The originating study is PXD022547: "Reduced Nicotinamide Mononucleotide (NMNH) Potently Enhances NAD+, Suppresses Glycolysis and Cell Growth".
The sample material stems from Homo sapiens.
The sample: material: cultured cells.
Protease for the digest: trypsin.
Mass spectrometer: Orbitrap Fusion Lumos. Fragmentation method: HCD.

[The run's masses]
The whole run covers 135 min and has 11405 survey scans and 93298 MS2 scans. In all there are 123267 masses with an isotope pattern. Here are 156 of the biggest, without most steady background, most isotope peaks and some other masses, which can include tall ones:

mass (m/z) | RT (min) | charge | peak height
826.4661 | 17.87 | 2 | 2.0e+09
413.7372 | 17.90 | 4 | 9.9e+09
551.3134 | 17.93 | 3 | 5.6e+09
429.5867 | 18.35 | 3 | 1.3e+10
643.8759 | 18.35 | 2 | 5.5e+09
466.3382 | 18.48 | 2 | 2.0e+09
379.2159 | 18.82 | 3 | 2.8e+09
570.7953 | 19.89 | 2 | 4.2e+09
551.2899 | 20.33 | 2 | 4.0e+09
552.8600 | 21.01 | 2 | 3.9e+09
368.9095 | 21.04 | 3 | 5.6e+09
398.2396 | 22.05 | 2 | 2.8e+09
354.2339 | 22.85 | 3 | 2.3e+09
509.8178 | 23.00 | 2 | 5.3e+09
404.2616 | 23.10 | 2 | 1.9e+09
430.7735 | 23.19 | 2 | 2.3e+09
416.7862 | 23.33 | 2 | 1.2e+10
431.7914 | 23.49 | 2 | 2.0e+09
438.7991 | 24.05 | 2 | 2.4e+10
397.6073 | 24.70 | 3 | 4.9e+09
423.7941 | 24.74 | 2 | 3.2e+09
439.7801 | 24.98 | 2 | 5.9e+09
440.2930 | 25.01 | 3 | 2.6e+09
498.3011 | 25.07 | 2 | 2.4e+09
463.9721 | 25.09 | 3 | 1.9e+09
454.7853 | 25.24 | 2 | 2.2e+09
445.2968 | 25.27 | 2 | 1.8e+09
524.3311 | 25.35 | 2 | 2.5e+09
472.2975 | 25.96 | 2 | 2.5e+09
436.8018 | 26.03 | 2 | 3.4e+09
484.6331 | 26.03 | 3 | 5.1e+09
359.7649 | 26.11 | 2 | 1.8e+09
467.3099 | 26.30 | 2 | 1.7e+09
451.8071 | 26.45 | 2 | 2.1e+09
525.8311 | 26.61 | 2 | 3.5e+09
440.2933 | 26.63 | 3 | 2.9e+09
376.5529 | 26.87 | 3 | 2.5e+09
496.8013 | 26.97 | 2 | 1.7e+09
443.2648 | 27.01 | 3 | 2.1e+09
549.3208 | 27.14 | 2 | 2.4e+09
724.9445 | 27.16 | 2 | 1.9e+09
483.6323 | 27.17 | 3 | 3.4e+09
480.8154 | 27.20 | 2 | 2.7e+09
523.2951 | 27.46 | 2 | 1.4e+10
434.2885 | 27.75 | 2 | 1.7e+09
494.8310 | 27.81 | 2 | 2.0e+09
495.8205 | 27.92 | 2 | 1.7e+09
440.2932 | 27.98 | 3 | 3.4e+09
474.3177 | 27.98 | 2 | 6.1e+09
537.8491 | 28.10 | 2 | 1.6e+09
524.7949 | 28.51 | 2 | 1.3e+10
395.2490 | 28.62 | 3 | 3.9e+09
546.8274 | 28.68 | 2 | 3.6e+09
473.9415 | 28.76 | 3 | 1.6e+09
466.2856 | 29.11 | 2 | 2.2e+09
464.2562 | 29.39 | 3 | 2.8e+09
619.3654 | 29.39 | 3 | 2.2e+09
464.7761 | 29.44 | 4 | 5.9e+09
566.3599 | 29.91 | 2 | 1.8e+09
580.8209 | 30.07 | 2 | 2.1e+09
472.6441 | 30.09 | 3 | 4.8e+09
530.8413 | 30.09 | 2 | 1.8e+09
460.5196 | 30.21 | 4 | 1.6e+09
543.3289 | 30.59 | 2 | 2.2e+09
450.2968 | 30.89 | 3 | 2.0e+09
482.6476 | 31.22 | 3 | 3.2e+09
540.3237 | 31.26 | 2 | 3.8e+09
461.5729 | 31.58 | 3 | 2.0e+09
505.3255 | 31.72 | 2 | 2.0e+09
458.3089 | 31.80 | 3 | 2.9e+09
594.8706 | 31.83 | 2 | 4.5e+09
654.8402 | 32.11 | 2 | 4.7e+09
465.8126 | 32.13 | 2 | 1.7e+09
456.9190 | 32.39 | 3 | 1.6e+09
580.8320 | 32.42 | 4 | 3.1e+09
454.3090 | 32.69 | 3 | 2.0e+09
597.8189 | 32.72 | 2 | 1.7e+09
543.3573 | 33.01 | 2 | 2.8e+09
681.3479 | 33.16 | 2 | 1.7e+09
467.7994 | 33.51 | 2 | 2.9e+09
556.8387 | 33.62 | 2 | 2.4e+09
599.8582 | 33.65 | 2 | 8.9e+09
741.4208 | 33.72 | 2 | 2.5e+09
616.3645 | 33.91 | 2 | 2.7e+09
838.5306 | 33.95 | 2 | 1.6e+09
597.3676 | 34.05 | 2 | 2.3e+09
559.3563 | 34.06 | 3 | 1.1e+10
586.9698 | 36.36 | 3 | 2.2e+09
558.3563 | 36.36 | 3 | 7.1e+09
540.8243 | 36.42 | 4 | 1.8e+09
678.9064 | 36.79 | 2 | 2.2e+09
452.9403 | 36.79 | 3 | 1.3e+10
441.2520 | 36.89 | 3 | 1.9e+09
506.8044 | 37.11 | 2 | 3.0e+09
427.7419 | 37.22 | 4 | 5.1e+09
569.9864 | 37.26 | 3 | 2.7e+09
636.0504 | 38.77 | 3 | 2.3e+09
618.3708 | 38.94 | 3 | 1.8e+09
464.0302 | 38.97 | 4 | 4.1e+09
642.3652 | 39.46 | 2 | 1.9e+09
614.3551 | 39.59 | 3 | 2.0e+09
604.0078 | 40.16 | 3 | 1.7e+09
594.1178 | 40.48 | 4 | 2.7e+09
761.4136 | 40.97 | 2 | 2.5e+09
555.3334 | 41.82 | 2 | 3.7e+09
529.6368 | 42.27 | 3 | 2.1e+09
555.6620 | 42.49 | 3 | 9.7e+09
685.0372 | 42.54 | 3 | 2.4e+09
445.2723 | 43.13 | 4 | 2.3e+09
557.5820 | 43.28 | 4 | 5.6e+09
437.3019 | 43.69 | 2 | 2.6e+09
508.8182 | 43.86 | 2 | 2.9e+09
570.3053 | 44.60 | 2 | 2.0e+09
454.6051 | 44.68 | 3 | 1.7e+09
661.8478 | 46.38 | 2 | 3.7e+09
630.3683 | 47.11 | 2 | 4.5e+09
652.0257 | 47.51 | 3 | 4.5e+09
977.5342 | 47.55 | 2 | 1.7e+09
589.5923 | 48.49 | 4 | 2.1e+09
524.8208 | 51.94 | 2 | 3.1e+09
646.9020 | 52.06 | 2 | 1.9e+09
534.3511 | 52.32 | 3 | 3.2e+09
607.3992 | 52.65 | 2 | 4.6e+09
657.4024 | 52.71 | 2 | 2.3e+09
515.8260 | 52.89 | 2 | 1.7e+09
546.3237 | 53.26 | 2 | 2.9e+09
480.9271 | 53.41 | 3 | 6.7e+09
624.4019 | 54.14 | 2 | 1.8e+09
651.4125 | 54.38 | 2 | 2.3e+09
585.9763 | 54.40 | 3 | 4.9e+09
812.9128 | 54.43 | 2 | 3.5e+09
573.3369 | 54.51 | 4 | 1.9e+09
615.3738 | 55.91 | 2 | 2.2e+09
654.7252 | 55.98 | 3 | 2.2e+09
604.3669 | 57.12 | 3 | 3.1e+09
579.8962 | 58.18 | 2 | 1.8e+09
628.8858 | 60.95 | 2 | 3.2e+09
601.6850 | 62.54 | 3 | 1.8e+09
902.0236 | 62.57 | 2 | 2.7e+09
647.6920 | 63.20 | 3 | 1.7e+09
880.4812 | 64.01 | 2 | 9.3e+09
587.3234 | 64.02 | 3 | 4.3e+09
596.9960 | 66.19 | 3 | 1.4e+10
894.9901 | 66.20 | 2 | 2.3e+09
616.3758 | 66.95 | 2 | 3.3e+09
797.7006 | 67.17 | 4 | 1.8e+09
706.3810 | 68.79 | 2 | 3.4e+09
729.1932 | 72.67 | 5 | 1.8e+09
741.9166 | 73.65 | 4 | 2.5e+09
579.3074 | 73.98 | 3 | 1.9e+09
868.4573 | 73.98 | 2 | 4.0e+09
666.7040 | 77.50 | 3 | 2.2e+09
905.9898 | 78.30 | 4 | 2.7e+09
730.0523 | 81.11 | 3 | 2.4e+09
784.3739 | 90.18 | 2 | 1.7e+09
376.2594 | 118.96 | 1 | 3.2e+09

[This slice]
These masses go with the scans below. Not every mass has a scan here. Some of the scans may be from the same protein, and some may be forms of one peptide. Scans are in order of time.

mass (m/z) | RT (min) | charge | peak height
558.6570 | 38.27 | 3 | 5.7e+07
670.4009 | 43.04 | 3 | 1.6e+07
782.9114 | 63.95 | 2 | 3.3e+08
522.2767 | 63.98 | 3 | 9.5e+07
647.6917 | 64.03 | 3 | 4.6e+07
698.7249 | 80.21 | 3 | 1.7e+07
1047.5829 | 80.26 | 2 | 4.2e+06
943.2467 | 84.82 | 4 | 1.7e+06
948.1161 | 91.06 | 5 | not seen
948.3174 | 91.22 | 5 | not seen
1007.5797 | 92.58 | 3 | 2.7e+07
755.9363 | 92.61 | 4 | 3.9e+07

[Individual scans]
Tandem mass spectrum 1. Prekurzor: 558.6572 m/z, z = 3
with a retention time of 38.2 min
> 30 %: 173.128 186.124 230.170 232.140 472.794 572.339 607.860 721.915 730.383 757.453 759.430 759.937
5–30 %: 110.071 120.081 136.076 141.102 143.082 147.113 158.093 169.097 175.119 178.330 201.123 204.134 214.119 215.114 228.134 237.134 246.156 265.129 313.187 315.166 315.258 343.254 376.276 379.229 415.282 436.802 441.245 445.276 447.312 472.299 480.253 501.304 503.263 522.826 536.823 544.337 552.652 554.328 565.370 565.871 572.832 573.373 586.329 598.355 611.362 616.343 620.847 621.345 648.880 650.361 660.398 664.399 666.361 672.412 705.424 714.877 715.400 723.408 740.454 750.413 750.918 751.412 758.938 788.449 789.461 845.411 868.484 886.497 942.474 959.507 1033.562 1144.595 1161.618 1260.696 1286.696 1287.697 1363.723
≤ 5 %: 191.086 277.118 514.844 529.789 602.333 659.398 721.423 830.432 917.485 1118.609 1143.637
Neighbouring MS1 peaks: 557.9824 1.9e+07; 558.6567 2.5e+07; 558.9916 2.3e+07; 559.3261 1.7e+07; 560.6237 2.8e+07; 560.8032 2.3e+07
Explained peaks: 175.12 (y1 +R), 232.14 (y2 +G), 730.38 (y8), 845.41 (y9 +N[+0.9840]), 666.36 (y11(2+) +K[+229.1629]E), 343.25 (b1 +[+229.1629]-I), 415.28 (b3(2+) +K[+229.1629]E), 472.79 (b4(2+) +N[+0.9840]), 501.30 (b5(2+) +G), 536.82 (b6(2+) +A), 572.34 (b7(2+) +A), 607.86 (b8(2+) +A), 664.40 (b9(2+) +L), 721.92 (b10(2+) +D), 158.09 (y1-17), 215.11 (y2-17), 315.26 (a1), 552.65 (prec-18(3+)), 214.12 (int. AAA), 602.33 (int. K[+229.1629]EN[+0.9840]), 230.17 (tag ion)
ID: [+229.1629]-IK[+229.1629]EN[+0.9840]GAAALDGR
Estimated confidence: high, 99%
Source protein: Synaptojanin-2-binding protein (SYNJ2BP, P57105)

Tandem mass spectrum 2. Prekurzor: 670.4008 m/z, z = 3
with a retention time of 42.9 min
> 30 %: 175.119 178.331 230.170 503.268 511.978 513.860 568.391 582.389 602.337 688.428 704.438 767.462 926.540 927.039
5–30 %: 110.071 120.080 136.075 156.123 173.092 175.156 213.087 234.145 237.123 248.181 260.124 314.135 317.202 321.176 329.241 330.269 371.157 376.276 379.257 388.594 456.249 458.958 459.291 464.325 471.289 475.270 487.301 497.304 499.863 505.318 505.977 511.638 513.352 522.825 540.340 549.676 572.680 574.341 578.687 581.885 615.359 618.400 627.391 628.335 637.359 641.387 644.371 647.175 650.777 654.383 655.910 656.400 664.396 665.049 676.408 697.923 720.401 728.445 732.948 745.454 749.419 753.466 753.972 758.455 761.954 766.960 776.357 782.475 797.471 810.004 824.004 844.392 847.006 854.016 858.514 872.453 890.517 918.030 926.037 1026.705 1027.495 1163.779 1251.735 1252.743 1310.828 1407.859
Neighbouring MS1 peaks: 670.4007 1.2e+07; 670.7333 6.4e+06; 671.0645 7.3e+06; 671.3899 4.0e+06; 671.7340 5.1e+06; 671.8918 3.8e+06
Explained peaks: 175.12 (y1 +R), 487.30 (y4 +ALQ), 615.36 (y5 +Q), 728.45 (y6 +L), 1310.83 (y9 +PQK[+229.1629]), 655.91 (y9(2+)), 1407.86 (y10 +P), 704.44 (y10(2+)), 753.97 (y11(2+) +V), 847.01 (y13(2+) +GE), 317.20 (b1 +[+229.1629]-S), 503.27 (b3 +GE), 602.34 (b4 +V), 641.39 (b8(2+)), 697.92 (b9(2+) +L), 761.95 (b10(2+) +Q), 797.47 (b11(2+) +A), 854.02 (b12(2+) +L), 745.45 (y11-17(2+)), 475.27 (a3), 574.34 (a4), 664.40 (prec-18(3+)), 230.17 (tag ion)
ID: [+229.1629]-SGEVPPQK[+229.1629]LQALQR
Estimated confidence: high, 99%
Source protein: Protein lin-7 homolog C (LIN7C, Q9NUP9)

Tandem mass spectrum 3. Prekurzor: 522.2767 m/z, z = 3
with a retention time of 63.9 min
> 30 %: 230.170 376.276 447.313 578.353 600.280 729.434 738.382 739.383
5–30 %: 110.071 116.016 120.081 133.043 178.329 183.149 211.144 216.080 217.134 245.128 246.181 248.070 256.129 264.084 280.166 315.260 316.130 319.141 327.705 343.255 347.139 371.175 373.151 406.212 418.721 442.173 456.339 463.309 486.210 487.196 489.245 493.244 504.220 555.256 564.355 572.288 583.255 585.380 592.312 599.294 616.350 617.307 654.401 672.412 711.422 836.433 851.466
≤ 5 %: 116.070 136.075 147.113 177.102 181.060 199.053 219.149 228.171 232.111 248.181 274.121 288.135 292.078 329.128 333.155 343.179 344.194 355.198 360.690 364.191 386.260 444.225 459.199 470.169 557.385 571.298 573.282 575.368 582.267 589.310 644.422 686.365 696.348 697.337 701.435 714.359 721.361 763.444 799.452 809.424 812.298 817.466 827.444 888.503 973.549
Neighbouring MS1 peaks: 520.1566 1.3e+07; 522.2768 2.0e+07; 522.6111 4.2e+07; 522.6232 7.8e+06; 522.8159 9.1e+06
Explained peaks: 376.28 (y1 +K[+229.1629]), 447.31 (y2 +A), 578.35 (y3 +M), 738.38 (y4 +C[+57.0215]), 851.47 (y5 +I), 333.16 (b3 +QGF), 504.22 (b5 +GN), 617.31 (b6 +L), 714.36 (b7 +P), 827.44 (b8 +I), 721.36 (y4-17), 316.13 (b3-17), 373.15 (b4-17), 486.21 (b5-18), 487.20 (b5-17), 599.29 (b6-18), 600.28 (b6-17), 696.35 (b7-18), 697.34 (b7-17), 809.42 (b8-18), 589.31 (a6), 686.37 (a7), 183.15 (int. LP-28), 211.14 (int. LP), 264.08 (int. C[+57.0215]M-28), 274.12 (int. IC[+57.0215]), 292.08 (int. C[+57.0215]M), 319.14 (int. FGN), 371.18 (int. PIC[+57.0215]), 120.08 (F immonium), 133.04 (C(cam) immonium), 230.17 (tag ion)
ID: QGFGNLPIC[+57.0215]MAK[+229.1629]
Estimated confidence: high, 99%
Source protein: C-1-tetrahydrofolate synthase, cytoplasmic (MTHFD1, P11586) (or a close relative)

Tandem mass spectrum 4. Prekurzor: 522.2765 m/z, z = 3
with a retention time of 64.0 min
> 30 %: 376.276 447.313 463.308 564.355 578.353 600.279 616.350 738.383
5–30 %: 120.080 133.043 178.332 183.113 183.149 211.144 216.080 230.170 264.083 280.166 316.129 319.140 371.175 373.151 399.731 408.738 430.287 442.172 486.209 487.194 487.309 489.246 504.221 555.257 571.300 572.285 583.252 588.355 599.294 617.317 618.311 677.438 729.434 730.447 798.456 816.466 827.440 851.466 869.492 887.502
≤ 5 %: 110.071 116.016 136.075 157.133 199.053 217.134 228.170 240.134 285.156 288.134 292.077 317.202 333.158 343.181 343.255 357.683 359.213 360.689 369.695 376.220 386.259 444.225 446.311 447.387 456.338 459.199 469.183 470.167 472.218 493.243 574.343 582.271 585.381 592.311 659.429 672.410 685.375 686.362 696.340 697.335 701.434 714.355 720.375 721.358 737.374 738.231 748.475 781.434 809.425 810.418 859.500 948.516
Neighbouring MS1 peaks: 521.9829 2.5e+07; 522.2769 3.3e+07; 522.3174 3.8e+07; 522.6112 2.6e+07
Same precursor as scan 3 and at about the same time. Shared peaks include that scan's b5, b7, b8, y1, y2, y3, y4 and y5.
Explained peaks: 376.28 (y1 +K[+229.1629]), 447.31 (y2 +A), 578.35 (y3 +M), 738.38 (y4 +C[+57.0215]), 369.70 (y4(2+)), 851.47 (y5 +I), 948.52 (y6 +P), 333.16 (b3 +QGF), 504.22 (b5 +GN), 714.36 (b7 +LP), 827.44 (b8 +I), 430.29 (y2-17), 720.38 (y4-18), 721.36 (y4-17), 316.13 (b3-17), 373.15 (b4-17), 486.21 (b5-18), 487.19 (b5-17), 599.29 (b6-18), 600.28 (b6-17), 696.34 (b7-18), 697.34 (b7-17), 809.43 (b8-18), 810.42 (b8-17), 686.36 (a7), 183.15 (int. LP-28), 211.14 (int. LP), 264.08 (int. C[+57.0215]M-28), 285.16 (int. GNL), 292.08 (int. C[+57.0215]M), 319.14 (int. FGN), 371.18 (int. PIC[+57.0215]), 120.08 (F immonium), 133.04 (C(cam) immonium), 230.17 (tag ion)
ID: QGFGNLPIC[+57.0215]MAK[+229.1629]
Estimated confidence: high, 99%
Source protein: C-1-tetrahydrofolate synthase, cytoplasmic (MTHFD1, P11586) (or a close relative)

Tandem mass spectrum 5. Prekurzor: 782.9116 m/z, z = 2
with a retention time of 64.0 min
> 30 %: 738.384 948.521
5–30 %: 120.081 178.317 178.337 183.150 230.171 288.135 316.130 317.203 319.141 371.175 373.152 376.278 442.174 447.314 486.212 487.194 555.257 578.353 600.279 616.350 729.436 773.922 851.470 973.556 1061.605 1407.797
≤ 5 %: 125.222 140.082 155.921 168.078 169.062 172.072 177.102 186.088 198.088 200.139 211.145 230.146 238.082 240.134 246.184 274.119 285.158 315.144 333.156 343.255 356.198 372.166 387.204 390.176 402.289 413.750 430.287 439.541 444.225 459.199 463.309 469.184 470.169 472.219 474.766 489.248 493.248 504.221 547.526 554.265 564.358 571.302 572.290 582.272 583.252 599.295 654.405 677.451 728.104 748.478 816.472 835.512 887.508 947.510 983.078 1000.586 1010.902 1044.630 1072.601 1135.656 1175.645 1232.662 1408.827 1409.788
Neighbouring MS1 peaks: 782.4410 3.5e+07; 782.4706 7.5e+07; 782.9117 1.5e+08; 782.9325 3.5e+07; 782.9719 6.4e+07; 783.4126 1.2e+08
The same neutral mass as scan 3, in a different charge state and at about the same time. The peaks in common include scan 3's b3, b5, y1, y2, y3, y4 and y5.
Explained peaks: 376.28 (y1 +K[+229.1629]), 447.31 (y2 +A), 578.35 (y3 +M), 738.38 (y4 +C[+57.0215]), 851.47 (y5 +I), 948.52 (y6 +P), 474.77 (y6(2+)), 1061.61 (y7 +L), 1175.65 (y8 +N), 1232.66 (y9 +G), 186.09 (b2 +QG), 333.16 (b3 +F), 390.18 (b4 +G), 504.22 (b5 +N), 430.29 (y2-17), 168.08 (b2-18), 169.06 (b2-17), 315.14 (b3-18), 316.13 (b3-17), 372.17 (b4-18), 373.15 (b4-17), 486.21 (b5-18), 487.19 (b5-17), 599.30 (b6-18), 600.28 (b6-17), 172.07 (int. GN), 183.15 (int. LP-28), 211.15 (int. LP), 285.16 (int. GNL), 319.14 (int. FGN), 371.18 (int. PIC[+57.0215]), 120.08 (F immonium), 230.17 (tag ion)
ID: QGFGNLPIC[+57.0215]MAK[+229.1629]
Estimated confidence: high, 99%
Source protein: C-1-tetrahydrofolate synthase, cytoplasmic (MTHFD1, P11586) (or a close relative)

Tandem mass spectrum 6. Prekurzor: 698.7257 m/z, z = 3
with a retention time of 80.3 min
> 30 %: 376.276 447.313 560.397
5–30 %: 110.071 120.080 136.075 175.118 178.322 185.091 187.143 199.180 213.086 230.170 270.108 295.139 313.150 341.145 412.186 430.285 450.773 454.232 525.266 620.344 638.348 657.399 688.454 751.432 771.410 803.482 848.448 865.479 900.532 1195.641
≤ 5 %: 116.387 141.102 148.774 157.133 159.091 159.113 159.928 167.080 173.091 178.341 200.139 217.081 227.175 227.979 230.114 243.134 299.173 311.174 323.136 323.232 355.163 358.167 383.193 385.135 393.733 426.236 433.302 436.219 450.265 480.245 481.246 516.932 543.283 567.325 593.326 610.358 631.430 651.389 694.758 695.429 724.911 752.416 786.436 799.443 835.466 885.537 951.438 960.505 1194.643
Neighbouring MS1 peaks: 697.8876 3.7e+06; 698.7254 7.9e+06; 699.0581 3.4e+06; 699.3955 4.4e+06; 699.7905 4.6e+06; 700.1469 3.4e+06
Explained peaks: 376.28 (y1 +K[+229.1629]), 447.31 (y2 +A), 560.40 (y3 +L), 631.43 (y4 +A), 688.45 (y5 +G), 803.48 (y6 +D), 900.53 (y7 +P), 450.77 (y7(2+)), 227.18 (b2 +LL), 638.35 (b7), 751.43 (b8 +I), 865.48 (b9 +N), 1194.64 (b12 +LTD), 430.29 (y2-17), 393.73 (y6-17(2+)), 620.34 (b7-18), 848.45 (b9-17), 199.18 (a2), 610.36 (a7), 185.09 (int. PD-28), 213.09 (int. PD), 217.08 (int. TD), 270.11 (int. GPD), 299.17 (int. AIN), 341.15 (int. GPDA), 355.16 (int. PDAA), 383.19 (int. LGPD), 385.14 (int. DPDG), 454.23 (int. PDGAL), 525.27 (int. PDGALA), 230.17 (tag ion), 1195.64 (b12+i)
ID: LLGPDAAINLTDPDGALAK[+229.1629]
Estimated confidence: high, 99%
Source protein: Dynactin subunit 2 (DCTN2, Q13561)

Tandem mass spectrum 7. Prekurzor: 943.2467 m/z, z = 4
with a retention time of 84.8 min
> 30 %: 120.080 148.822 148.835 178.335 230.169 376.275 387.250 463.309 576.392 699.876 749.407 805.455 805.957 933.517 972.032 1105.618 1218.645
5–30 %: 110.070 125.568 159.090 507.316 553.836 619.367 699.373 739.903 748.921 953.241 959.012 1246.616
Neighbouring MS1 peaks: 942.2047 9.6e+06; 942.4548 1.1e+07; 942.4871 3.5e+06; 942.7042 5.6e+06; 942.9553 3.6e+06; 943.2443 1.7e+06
Explained peaks: nothing assigned
ID: unknown

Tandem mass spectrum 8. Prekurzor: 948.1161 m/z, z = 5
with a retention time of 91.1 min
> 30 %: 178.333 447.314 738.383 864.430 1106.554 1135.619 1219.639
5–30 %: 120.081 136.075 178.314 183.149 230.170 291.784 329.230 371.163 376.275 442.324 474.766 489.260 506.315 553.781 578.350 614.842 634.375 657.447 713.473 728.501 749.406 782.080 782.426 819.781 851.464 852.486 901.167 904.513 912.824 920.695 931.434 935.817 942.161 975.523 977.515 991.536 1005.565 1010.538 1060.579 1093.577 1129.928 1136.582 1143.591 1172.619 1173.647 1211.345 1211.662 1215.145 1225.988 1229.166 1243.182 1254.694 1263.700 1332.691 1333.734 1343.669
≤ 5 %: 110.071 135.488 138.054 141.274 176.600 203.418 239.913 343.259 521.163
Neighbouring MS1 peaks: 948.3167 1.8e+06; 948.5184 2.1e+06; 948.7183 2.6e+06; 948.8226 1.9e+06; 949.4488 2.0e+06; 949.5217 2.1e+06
Against scan 5, the neutral mass is about 3171.74 Da heavier. Shared peaks include scan 5's y1, y2, y3, y4, y5 and y6(2+).
Explained peaks: 376.28 (y1 +K[+229.1629]), 447.31 (y2 +A), 578.35 (y3 +M), 738.38 (y4 +C[+57.0215]), 851.46 (y5 +I), 474.77 (y6(2+) +P), 1093.58 (y15(2+)), 1243.18 (y18(2+) +AEV), 1135.62 (y24(3+)), 343.26 (b1 +[+229.1629]-I), 506.32 (b2 +Y), 634.38 (b4 +GA), 749.41 (b5 +D), 864.43 (b6 +D), 977.52 (b7 +I), 1106.55 (b8 +E), 1219.64 (b9 +L), 1225.99 (b27(3+)), 1263.70 (b28(3+) +L), 1333.73 (b30(3+) +PI), 110.07 (H immonium), 120.08 (F immonium), 136.08 (Y immonium), 230.17 (tag ion)
ID: [+229.1629]-IYGADDIELLPEAQHK[+229.1629]AEVYTK[+229.1629]QGFGNLPIC[+57.0215]MAK[+229.1629]
Estimated confidence: high, 99%
Source protein: C-1-tetrahydrofolate synthase, cytoplasmic (MTHFD1, P11586)

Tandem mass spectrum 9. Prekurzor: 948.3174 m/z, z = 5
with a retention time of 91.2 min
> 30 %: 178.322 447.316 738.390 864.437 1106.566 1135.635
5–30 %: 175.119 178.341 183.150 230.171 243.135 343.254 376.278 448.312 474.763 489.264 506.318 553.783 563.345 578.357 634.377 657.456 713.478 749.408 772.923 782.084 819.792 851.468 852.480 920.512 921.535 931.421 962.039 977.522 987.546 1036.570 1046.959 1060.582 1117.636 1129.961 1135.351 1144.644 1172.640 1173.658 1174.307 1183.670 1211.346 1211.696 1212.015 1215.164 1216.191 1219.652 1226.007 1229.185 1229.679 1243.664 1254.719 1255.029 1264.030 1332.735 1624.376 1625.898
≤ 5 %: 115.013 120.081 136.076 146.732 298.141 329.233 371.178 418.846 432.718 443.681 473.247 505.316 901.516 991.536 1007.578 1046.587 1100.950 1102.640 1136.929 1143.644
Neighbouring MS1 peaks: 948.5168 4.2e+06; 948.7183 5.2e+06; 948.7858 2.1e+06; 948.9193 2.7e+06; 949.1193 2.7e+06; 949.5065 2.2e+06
Explained peaks: 376.28 (y1 +K[+229.1629]), 447.32 (y2 +A), 578.36 (y3 +M), 738.39 (y4 +C[+57.0215]), 851.47 (y5 +I), 474.76 (y6(2+) +P), 1135.64 (y24(3+)), 343.25 (b1 +[+229.1629]-I), 506.32 (b2 +Y), 563.35 (b3 +G), 634.38 (b4 +A), 749.41 (b5 +D), 864.44 (b6 +D), 977.52 (b7 +I), 1106.57 (b8 +E), 1219.65 (b9 +L), 1332.74 (b10 +L), 1100.95 (b23(3+)), 1226.01 (b27(3+)), 243.14 (int. IE), 298.14 (int. PEA), 371.18 (int. PIC[+57.0215]), 120.08 (F immonium), 136.08 (Y immonium), 230.17 (tag ion)
ID: [+229.1629]-IYGADDIELLPEAQHK[+229.1629]AEVYTK[+229.1629]QGFGNLPIC[+57.0215]MAK[+229.1629] at M+1
Estimated confidence: fairly high, 95%
Source protein: C-1-tetrahydrofolate synthase, cytoplasmic (MTHFD1, P11586)

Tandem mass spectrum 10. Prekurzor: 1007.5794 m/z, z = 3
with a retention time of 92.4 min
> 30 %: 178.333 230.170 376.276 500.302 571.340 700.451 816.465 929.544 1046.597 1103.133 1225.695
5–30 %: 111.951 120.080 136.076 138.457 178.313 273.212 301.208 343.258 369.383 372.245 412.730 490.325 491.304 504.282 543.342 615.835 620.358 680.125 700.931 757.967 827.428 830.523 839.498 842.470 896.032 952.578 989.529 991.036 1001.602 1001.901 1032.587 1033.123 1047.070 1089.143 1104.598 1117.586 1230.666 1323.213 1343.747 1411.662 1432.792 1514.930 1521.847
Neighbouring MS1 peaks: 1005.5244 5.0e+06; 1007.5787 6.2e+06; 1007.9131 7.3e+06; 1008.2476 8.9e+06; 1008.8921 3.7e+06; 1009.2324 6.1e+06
Explained peaks: 376.28 (y1 +K[+229.1629]), 491.30 (y2 +D), 620.36 (y3 +E), 816.47 (y5 +PV), 929.54 (y6 +L), 700.45 (y8(2+) +LK[+229.1629]), 1514.93 (y9 +D), 757.97 (y9(2+)), 839.50 (y10(2+) +Y), 896.03 (y11(2+) +L), 952.58 (y12(2+) +L), 1225.70 (y17(2+)), 301.21 (b1 +[+229.1629]-A), 372.25 (b2 +A), 500.30 (b3 +Q), 571.34 (b4 +A), 842.47 (b7 +PSS), 989.53 (b8 +F), 1117.59 (b9 +Q), 1230.67 (b10 +L), 1343.75 (b11 +L), 1046.60 (b15(2+)), 1103.13 (b16(2+) +L), 1323.21 (b20(2+)), 273.21 (a1), 543.34 (a4), 1001.90 (prec-17(3+)), 120.08 (F immonium), 136.08 (Y immonium), 230.17 (tag ion)
ID: [+229.1629]-AAQAPSSFQLLYDLK[+229.1629]LPVEDK[+229.1629]
Estimated confidence: high, 99%
Source protein: C-1-tetrahydrofolate synthase, cytoplasmic (MTHFD1, P11586)

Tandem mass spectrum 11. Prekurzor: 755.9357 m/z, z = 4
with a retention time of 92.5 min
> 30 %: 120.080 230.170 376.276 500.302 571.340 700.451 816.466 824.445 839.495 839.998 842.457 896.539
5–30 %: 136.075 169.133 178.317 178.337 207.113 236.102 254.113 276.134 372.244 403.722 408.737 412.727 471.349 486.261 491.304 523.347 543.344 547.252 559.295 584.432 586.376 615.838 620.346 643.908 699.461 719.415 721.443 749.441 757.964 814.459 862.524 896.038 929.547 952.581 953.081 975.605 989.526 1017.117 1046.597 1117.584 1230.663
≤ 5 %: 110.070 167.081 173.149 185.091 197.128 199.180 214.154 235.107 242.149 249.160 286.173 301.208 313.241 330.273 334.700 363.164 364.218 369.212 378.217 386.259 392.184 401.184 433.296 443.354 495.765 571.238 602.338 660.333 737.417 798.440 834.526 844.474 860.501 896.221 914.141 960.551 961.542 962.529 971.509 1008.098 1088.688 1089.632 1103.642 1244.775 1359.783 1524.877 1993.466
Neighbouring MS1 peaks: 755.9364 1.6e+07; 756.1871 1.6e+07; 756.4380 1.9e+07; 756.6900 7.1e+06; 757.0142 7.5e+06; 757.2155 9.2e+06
The same neutral mass as scan 10, in a different charge state and at about the same time. Shared peaks include scan 10's y3, y5, y6, y8(2+), y9(2+), y10(2+), y11(2+) and y12(2+).
Explained peaks: 376.28 (y1 +K[+229.1629]), 491.30 (y2 +D), 620.35 (y3 +E), 719.42 (y4 +V), 816.47 (y5 +P), 408.74 (y5(2+)), 929.55 (y6 +L), 643.91 (y7(2+) +K[+229.1629]), 700.45 (y8(2+) +L), 757.96 (y9(2+) +D), 839.50 (y10(2+) +Y), 896.04 (y11(2+) +L), 952.58 (y12(2+) +L), 301.21 (b1 +[+229.1629]-A), 372.24 (b2 +A), 500.30 (b3 +Q), 571.34 (b4 +A), 842.46 (b7 +PSS), 989.53 (b8 +F), 1117.58 (b9 +Q), 1230.66 (b10 +L), 1046.60 (b15(2+)), 602.34 (y3-18), 1008.10 (y13-17(2+)), 737.42 (b6-18), 824.45 (b7-18), 971.51 (b8-18), 543.34 (a4), 814.46 (a7), 167.08 (int. PS-18), 169.13 (int. PV-28), 185.09 (int. PS), 197.13 (int. PV), 207.11 (int. SF-28), 214.15 (int. QL-28), 235.11 (int. SF), 242.15 (int. QL), 276.13 (int. FQ), 363.16 (int. SFQ), 392.18 (int. LYD), 443.35 (int. LK[+229.1629]-28), 471.35 (int. LK[+229.1629]), 547.25 (int. PSSFQ), 584.43 (int. LK[+229.1629]L), 586.38 (int. DLK[+229.1629]), 660.33 (int. PSSFQL), 699.46 (int. DLK[+229.1629]L), 749.44 (int. YDLK[+229.1629]), 120.08 (F immonium), 136.08 (Y immonium), 230.17 (tag ion), 840.00 (y10(2+)+i), 896.54 (y11(2+)+i), 953.08 (y12(2+)+i)
ID: [+229.1629]-AAQAPSSFQLLYDLK[+229.1629]LPVEDK[+229.1629]
Estimated confidence: high, 99%
Source protein: C-1-tetrahydrofolate synthase, cytoplasmic (MTHFD1, P11586)

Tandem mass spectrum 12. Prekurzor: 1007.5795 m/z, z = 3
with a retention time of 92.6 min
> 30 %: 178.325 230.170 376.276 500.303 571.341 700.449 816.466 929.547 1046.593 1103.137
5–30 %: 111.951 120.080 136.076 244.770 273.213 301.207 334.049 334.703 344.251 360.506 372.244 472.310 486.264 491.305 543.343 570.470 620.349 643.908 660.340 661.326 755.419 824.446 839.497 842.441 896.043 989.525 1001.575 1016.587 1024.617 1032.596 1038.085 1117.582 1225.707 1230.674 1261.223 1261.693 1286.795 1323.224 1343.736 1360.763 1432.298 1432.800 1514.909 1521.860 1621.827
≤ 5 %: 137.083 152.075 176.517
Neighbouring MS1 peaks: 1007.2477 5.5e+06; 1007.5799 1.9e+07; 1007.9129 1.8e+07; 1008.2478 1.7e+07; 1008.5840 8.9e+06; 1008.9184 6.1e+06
Same precursor as scan 10 and at about the same time. Recurring here: scan 10's y3, y5, y6, y8(2+), y9, y10(2+), y11(2+) and y17(2+).
Explained peaks: 376.28 (y1 +K[+229.1629]), 491.31 (y2 +D), 620.35 (y3 +E), 816.47 (y5 +PV), 929.55 (y6 +L), 1286.80 (y7 +K[+229.1629]), 643.91 (y7(2+)), 700.45 (y8(2+) +L), 1514.91 (y9 +D), 839.50 (y10(2+) +Y), 896.04 (y11(2+) +L), 1225.71 (y17(2+)), 1261.22 (y18(2+) +A), 1360.76 (y20(2+) +AQ), 301.21 (b1 +[+229.1629]-A), 372.24 (b2 +A), 500.30 (b3 +Q), 571.34 (b4 +A), 755.42 (b6 +PS), 842.44 (b7 +S), 989.53 (b8 +F), 1117.58 (b9 +Q), 1230.67 (b10 +L), 1343.74 (b11 +L), 1621.83 (b13 +YD), 1046.59 (b15(2+) +LK[+229.1629]), 1103.14 (b16(2+) +L), 1323.22 (b20(2+)), 824.45 (b7-18), 1038.09 (b15-17(2+)), 273.21 (a1), 344.25 (a2), 472.31 (a3), 543.34 (a4), 1001.58 (prec-18(3+)), 120.08 (F immonium), 136.08 (Y immonium), 230.17 (tag ion)
ID: [+229.1629]-AAQAPSSFQLLYDLK[+229.1629]LPVEDK[+229.1629]
Estimated confidence: high, 99%
Source protein: C-1-tetrahydrofolate synthase, cytoplasmic (MTHFD1, P11586)

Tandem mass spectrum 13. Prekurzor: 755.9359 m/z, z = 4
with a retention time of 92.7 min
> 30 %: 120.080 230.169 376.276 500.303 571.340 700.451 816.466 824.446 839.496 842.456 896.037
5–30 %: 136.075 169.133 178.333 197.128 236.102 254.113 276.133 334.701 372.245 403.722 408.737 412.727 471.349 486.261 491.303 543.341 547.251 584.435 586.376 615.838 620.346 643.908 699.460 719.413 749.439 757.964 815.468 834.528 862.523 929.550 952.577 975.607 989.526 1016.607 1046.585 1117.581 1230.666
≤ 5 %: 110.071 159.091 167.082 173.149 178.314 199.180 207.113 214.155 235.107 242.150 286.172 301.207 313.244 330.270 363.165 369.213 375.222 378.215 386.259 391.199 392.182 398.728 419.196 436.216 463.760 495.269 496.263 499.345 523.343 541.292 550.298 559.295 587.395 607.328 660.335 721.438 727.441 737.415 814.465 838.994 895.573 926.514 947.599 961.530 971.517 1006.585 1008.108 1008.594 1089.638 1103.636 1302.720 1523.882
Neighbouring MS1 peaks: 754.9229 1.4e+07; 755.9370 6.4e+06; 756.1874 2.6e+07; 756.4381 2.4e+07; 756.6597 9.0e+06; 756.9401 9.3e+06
Same precursor as scan 11 and at about the same time. Recurring here: scan 11's y5(2+), y6, y7(2+), y8(2+), y9(2+), y10(2+), y11(2+) and y12(2+).
Explained peaks: 376.28 (y1 +K[+229.1629]), 491.30 (y2 +D), 620.35 (y3 +E), 719.41 (y4 +V), 816.47 (y5 +P), 408.74 (y5(2+)), 929.55 (y6 +L), 643.91 (y7(2+) +K[+229.1629]), 700.45 (y8(2+) +L), 757.96 (y9(2+) +D), 839.50 (y10(2+) +Y), 896.04 (y11(2+) +L), 952.58 (y12(2+) +L), 1016.61 (y13(2+) +Q), 301.21 (b1 +[+229.1629]-A), 372.25 (b2 +A), 500.30 (b3 +Q), 571.34 (b4 +A), 842.46 (b7 +PSS), 989.53 (b8 +F), 1117.58 (b9 +Q), 1230.67 (b10 +L), 737.42 (b6-18), 824.45 (b7-18), 971.52 (b8-18), 543.34 (a4), 814.47 (a7), 961.53 (a8), 169.13 (int. PV-28), 197.13 (int. PV), 207.11 (int. SF-28), 214.16 (int. QL-28), 235.11 (int. SF), 242.15 (int. QL), 276.13 (int. FQ), 363.17 (int. SFQ), 392.18 (int. LYD), 471.35 (int. LK[+229.1629]), 547.25 (int. PSSFQ), 584.44 (int. LK[+229.1629]L), 586.38 (int. DLK[+229.1629]), 660.34 (int. PSSFQL), 699.46 (int. DLK[+229.1629]L), 749.44 (int. YDLK[+229.1629]), 120.08 (F immonium), 136.08 (Y immonium), 230.17 (tag ion)
ID: [+229.1629]-AAQAPSSFQLLYDLK[+229.1629]LPVEDK[+229.1629]
Estimated confidence: high, 99%
Source protein: C-1-tetrahydrofolate synthase, cytoplasmic (MTHFD1, P11586)

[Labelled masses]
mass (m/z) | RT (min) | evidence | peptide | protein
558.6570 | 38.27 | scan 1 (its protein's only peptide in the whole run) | [+229.1629]-IK[+229.1629]EN[+0.9840]GAAALDGR | SYNJ2BP (rests on one peptide)
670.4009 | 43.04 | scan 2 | [+229.1629]-SGEVPPQK[+229.1629]LQALQR | LIN7C
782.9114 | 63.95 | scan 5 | QGFGNLPIC[+57.0215]MAK[+229.1629] | MTHFD1 (or a close relative)
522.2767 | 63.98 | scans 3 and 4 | QGFGNLPIC[+57.0215]MAK[+229.1629] | MTHFD1 (or a close relative)
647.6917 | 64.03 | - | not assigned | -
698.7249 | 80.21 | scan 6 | LLGPDAAINLTDPDGALAK[+229.1629] | DCTN2
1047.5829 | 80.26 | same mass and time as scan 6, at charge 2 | LLGPDAAINLTDPDGALAK[+229.1629] | DCTN2
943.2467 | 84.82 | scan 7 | not assigned | -
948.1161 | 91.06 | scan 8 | [+229.1629]-IYGADDIELLPEAQHK[+229.1629]AEVYTK[+229.1629]QGFGNLPIC[+57.0215]MAK[+229.1629] | MTHFD1
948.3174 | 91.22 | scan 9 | [+229.1629]-IYGADDIELLPEAQHK[+229.1629]AEVYTK[+229.1629]QGFGNLPIC[+57.0215]MAK[+229.1629] at M+1 | MTHFD1
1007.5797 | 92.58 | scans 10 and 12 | [+229.1629]-AAQAPSSFQLLYDLK[+229.1629]LPVEDK[+229.1629] | MTHFD1
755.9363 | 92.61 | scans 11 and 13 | [+229.1629]-AAQAPSSFQLLYDLK[+229.1629]LPVEDK[+229.1629] | MTHFD1

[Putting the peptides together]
- Scans 3, 4, 5, 8, 9, 10, 11, 12 and 13: 3 peptides of C-1-tetrahydrofolate synthase, cytoplasmic (MTHFD1, P11586). These scans cover residues 805-825 and 833-866 of its 935 residues. 1 of the peptides could also come from a close relative.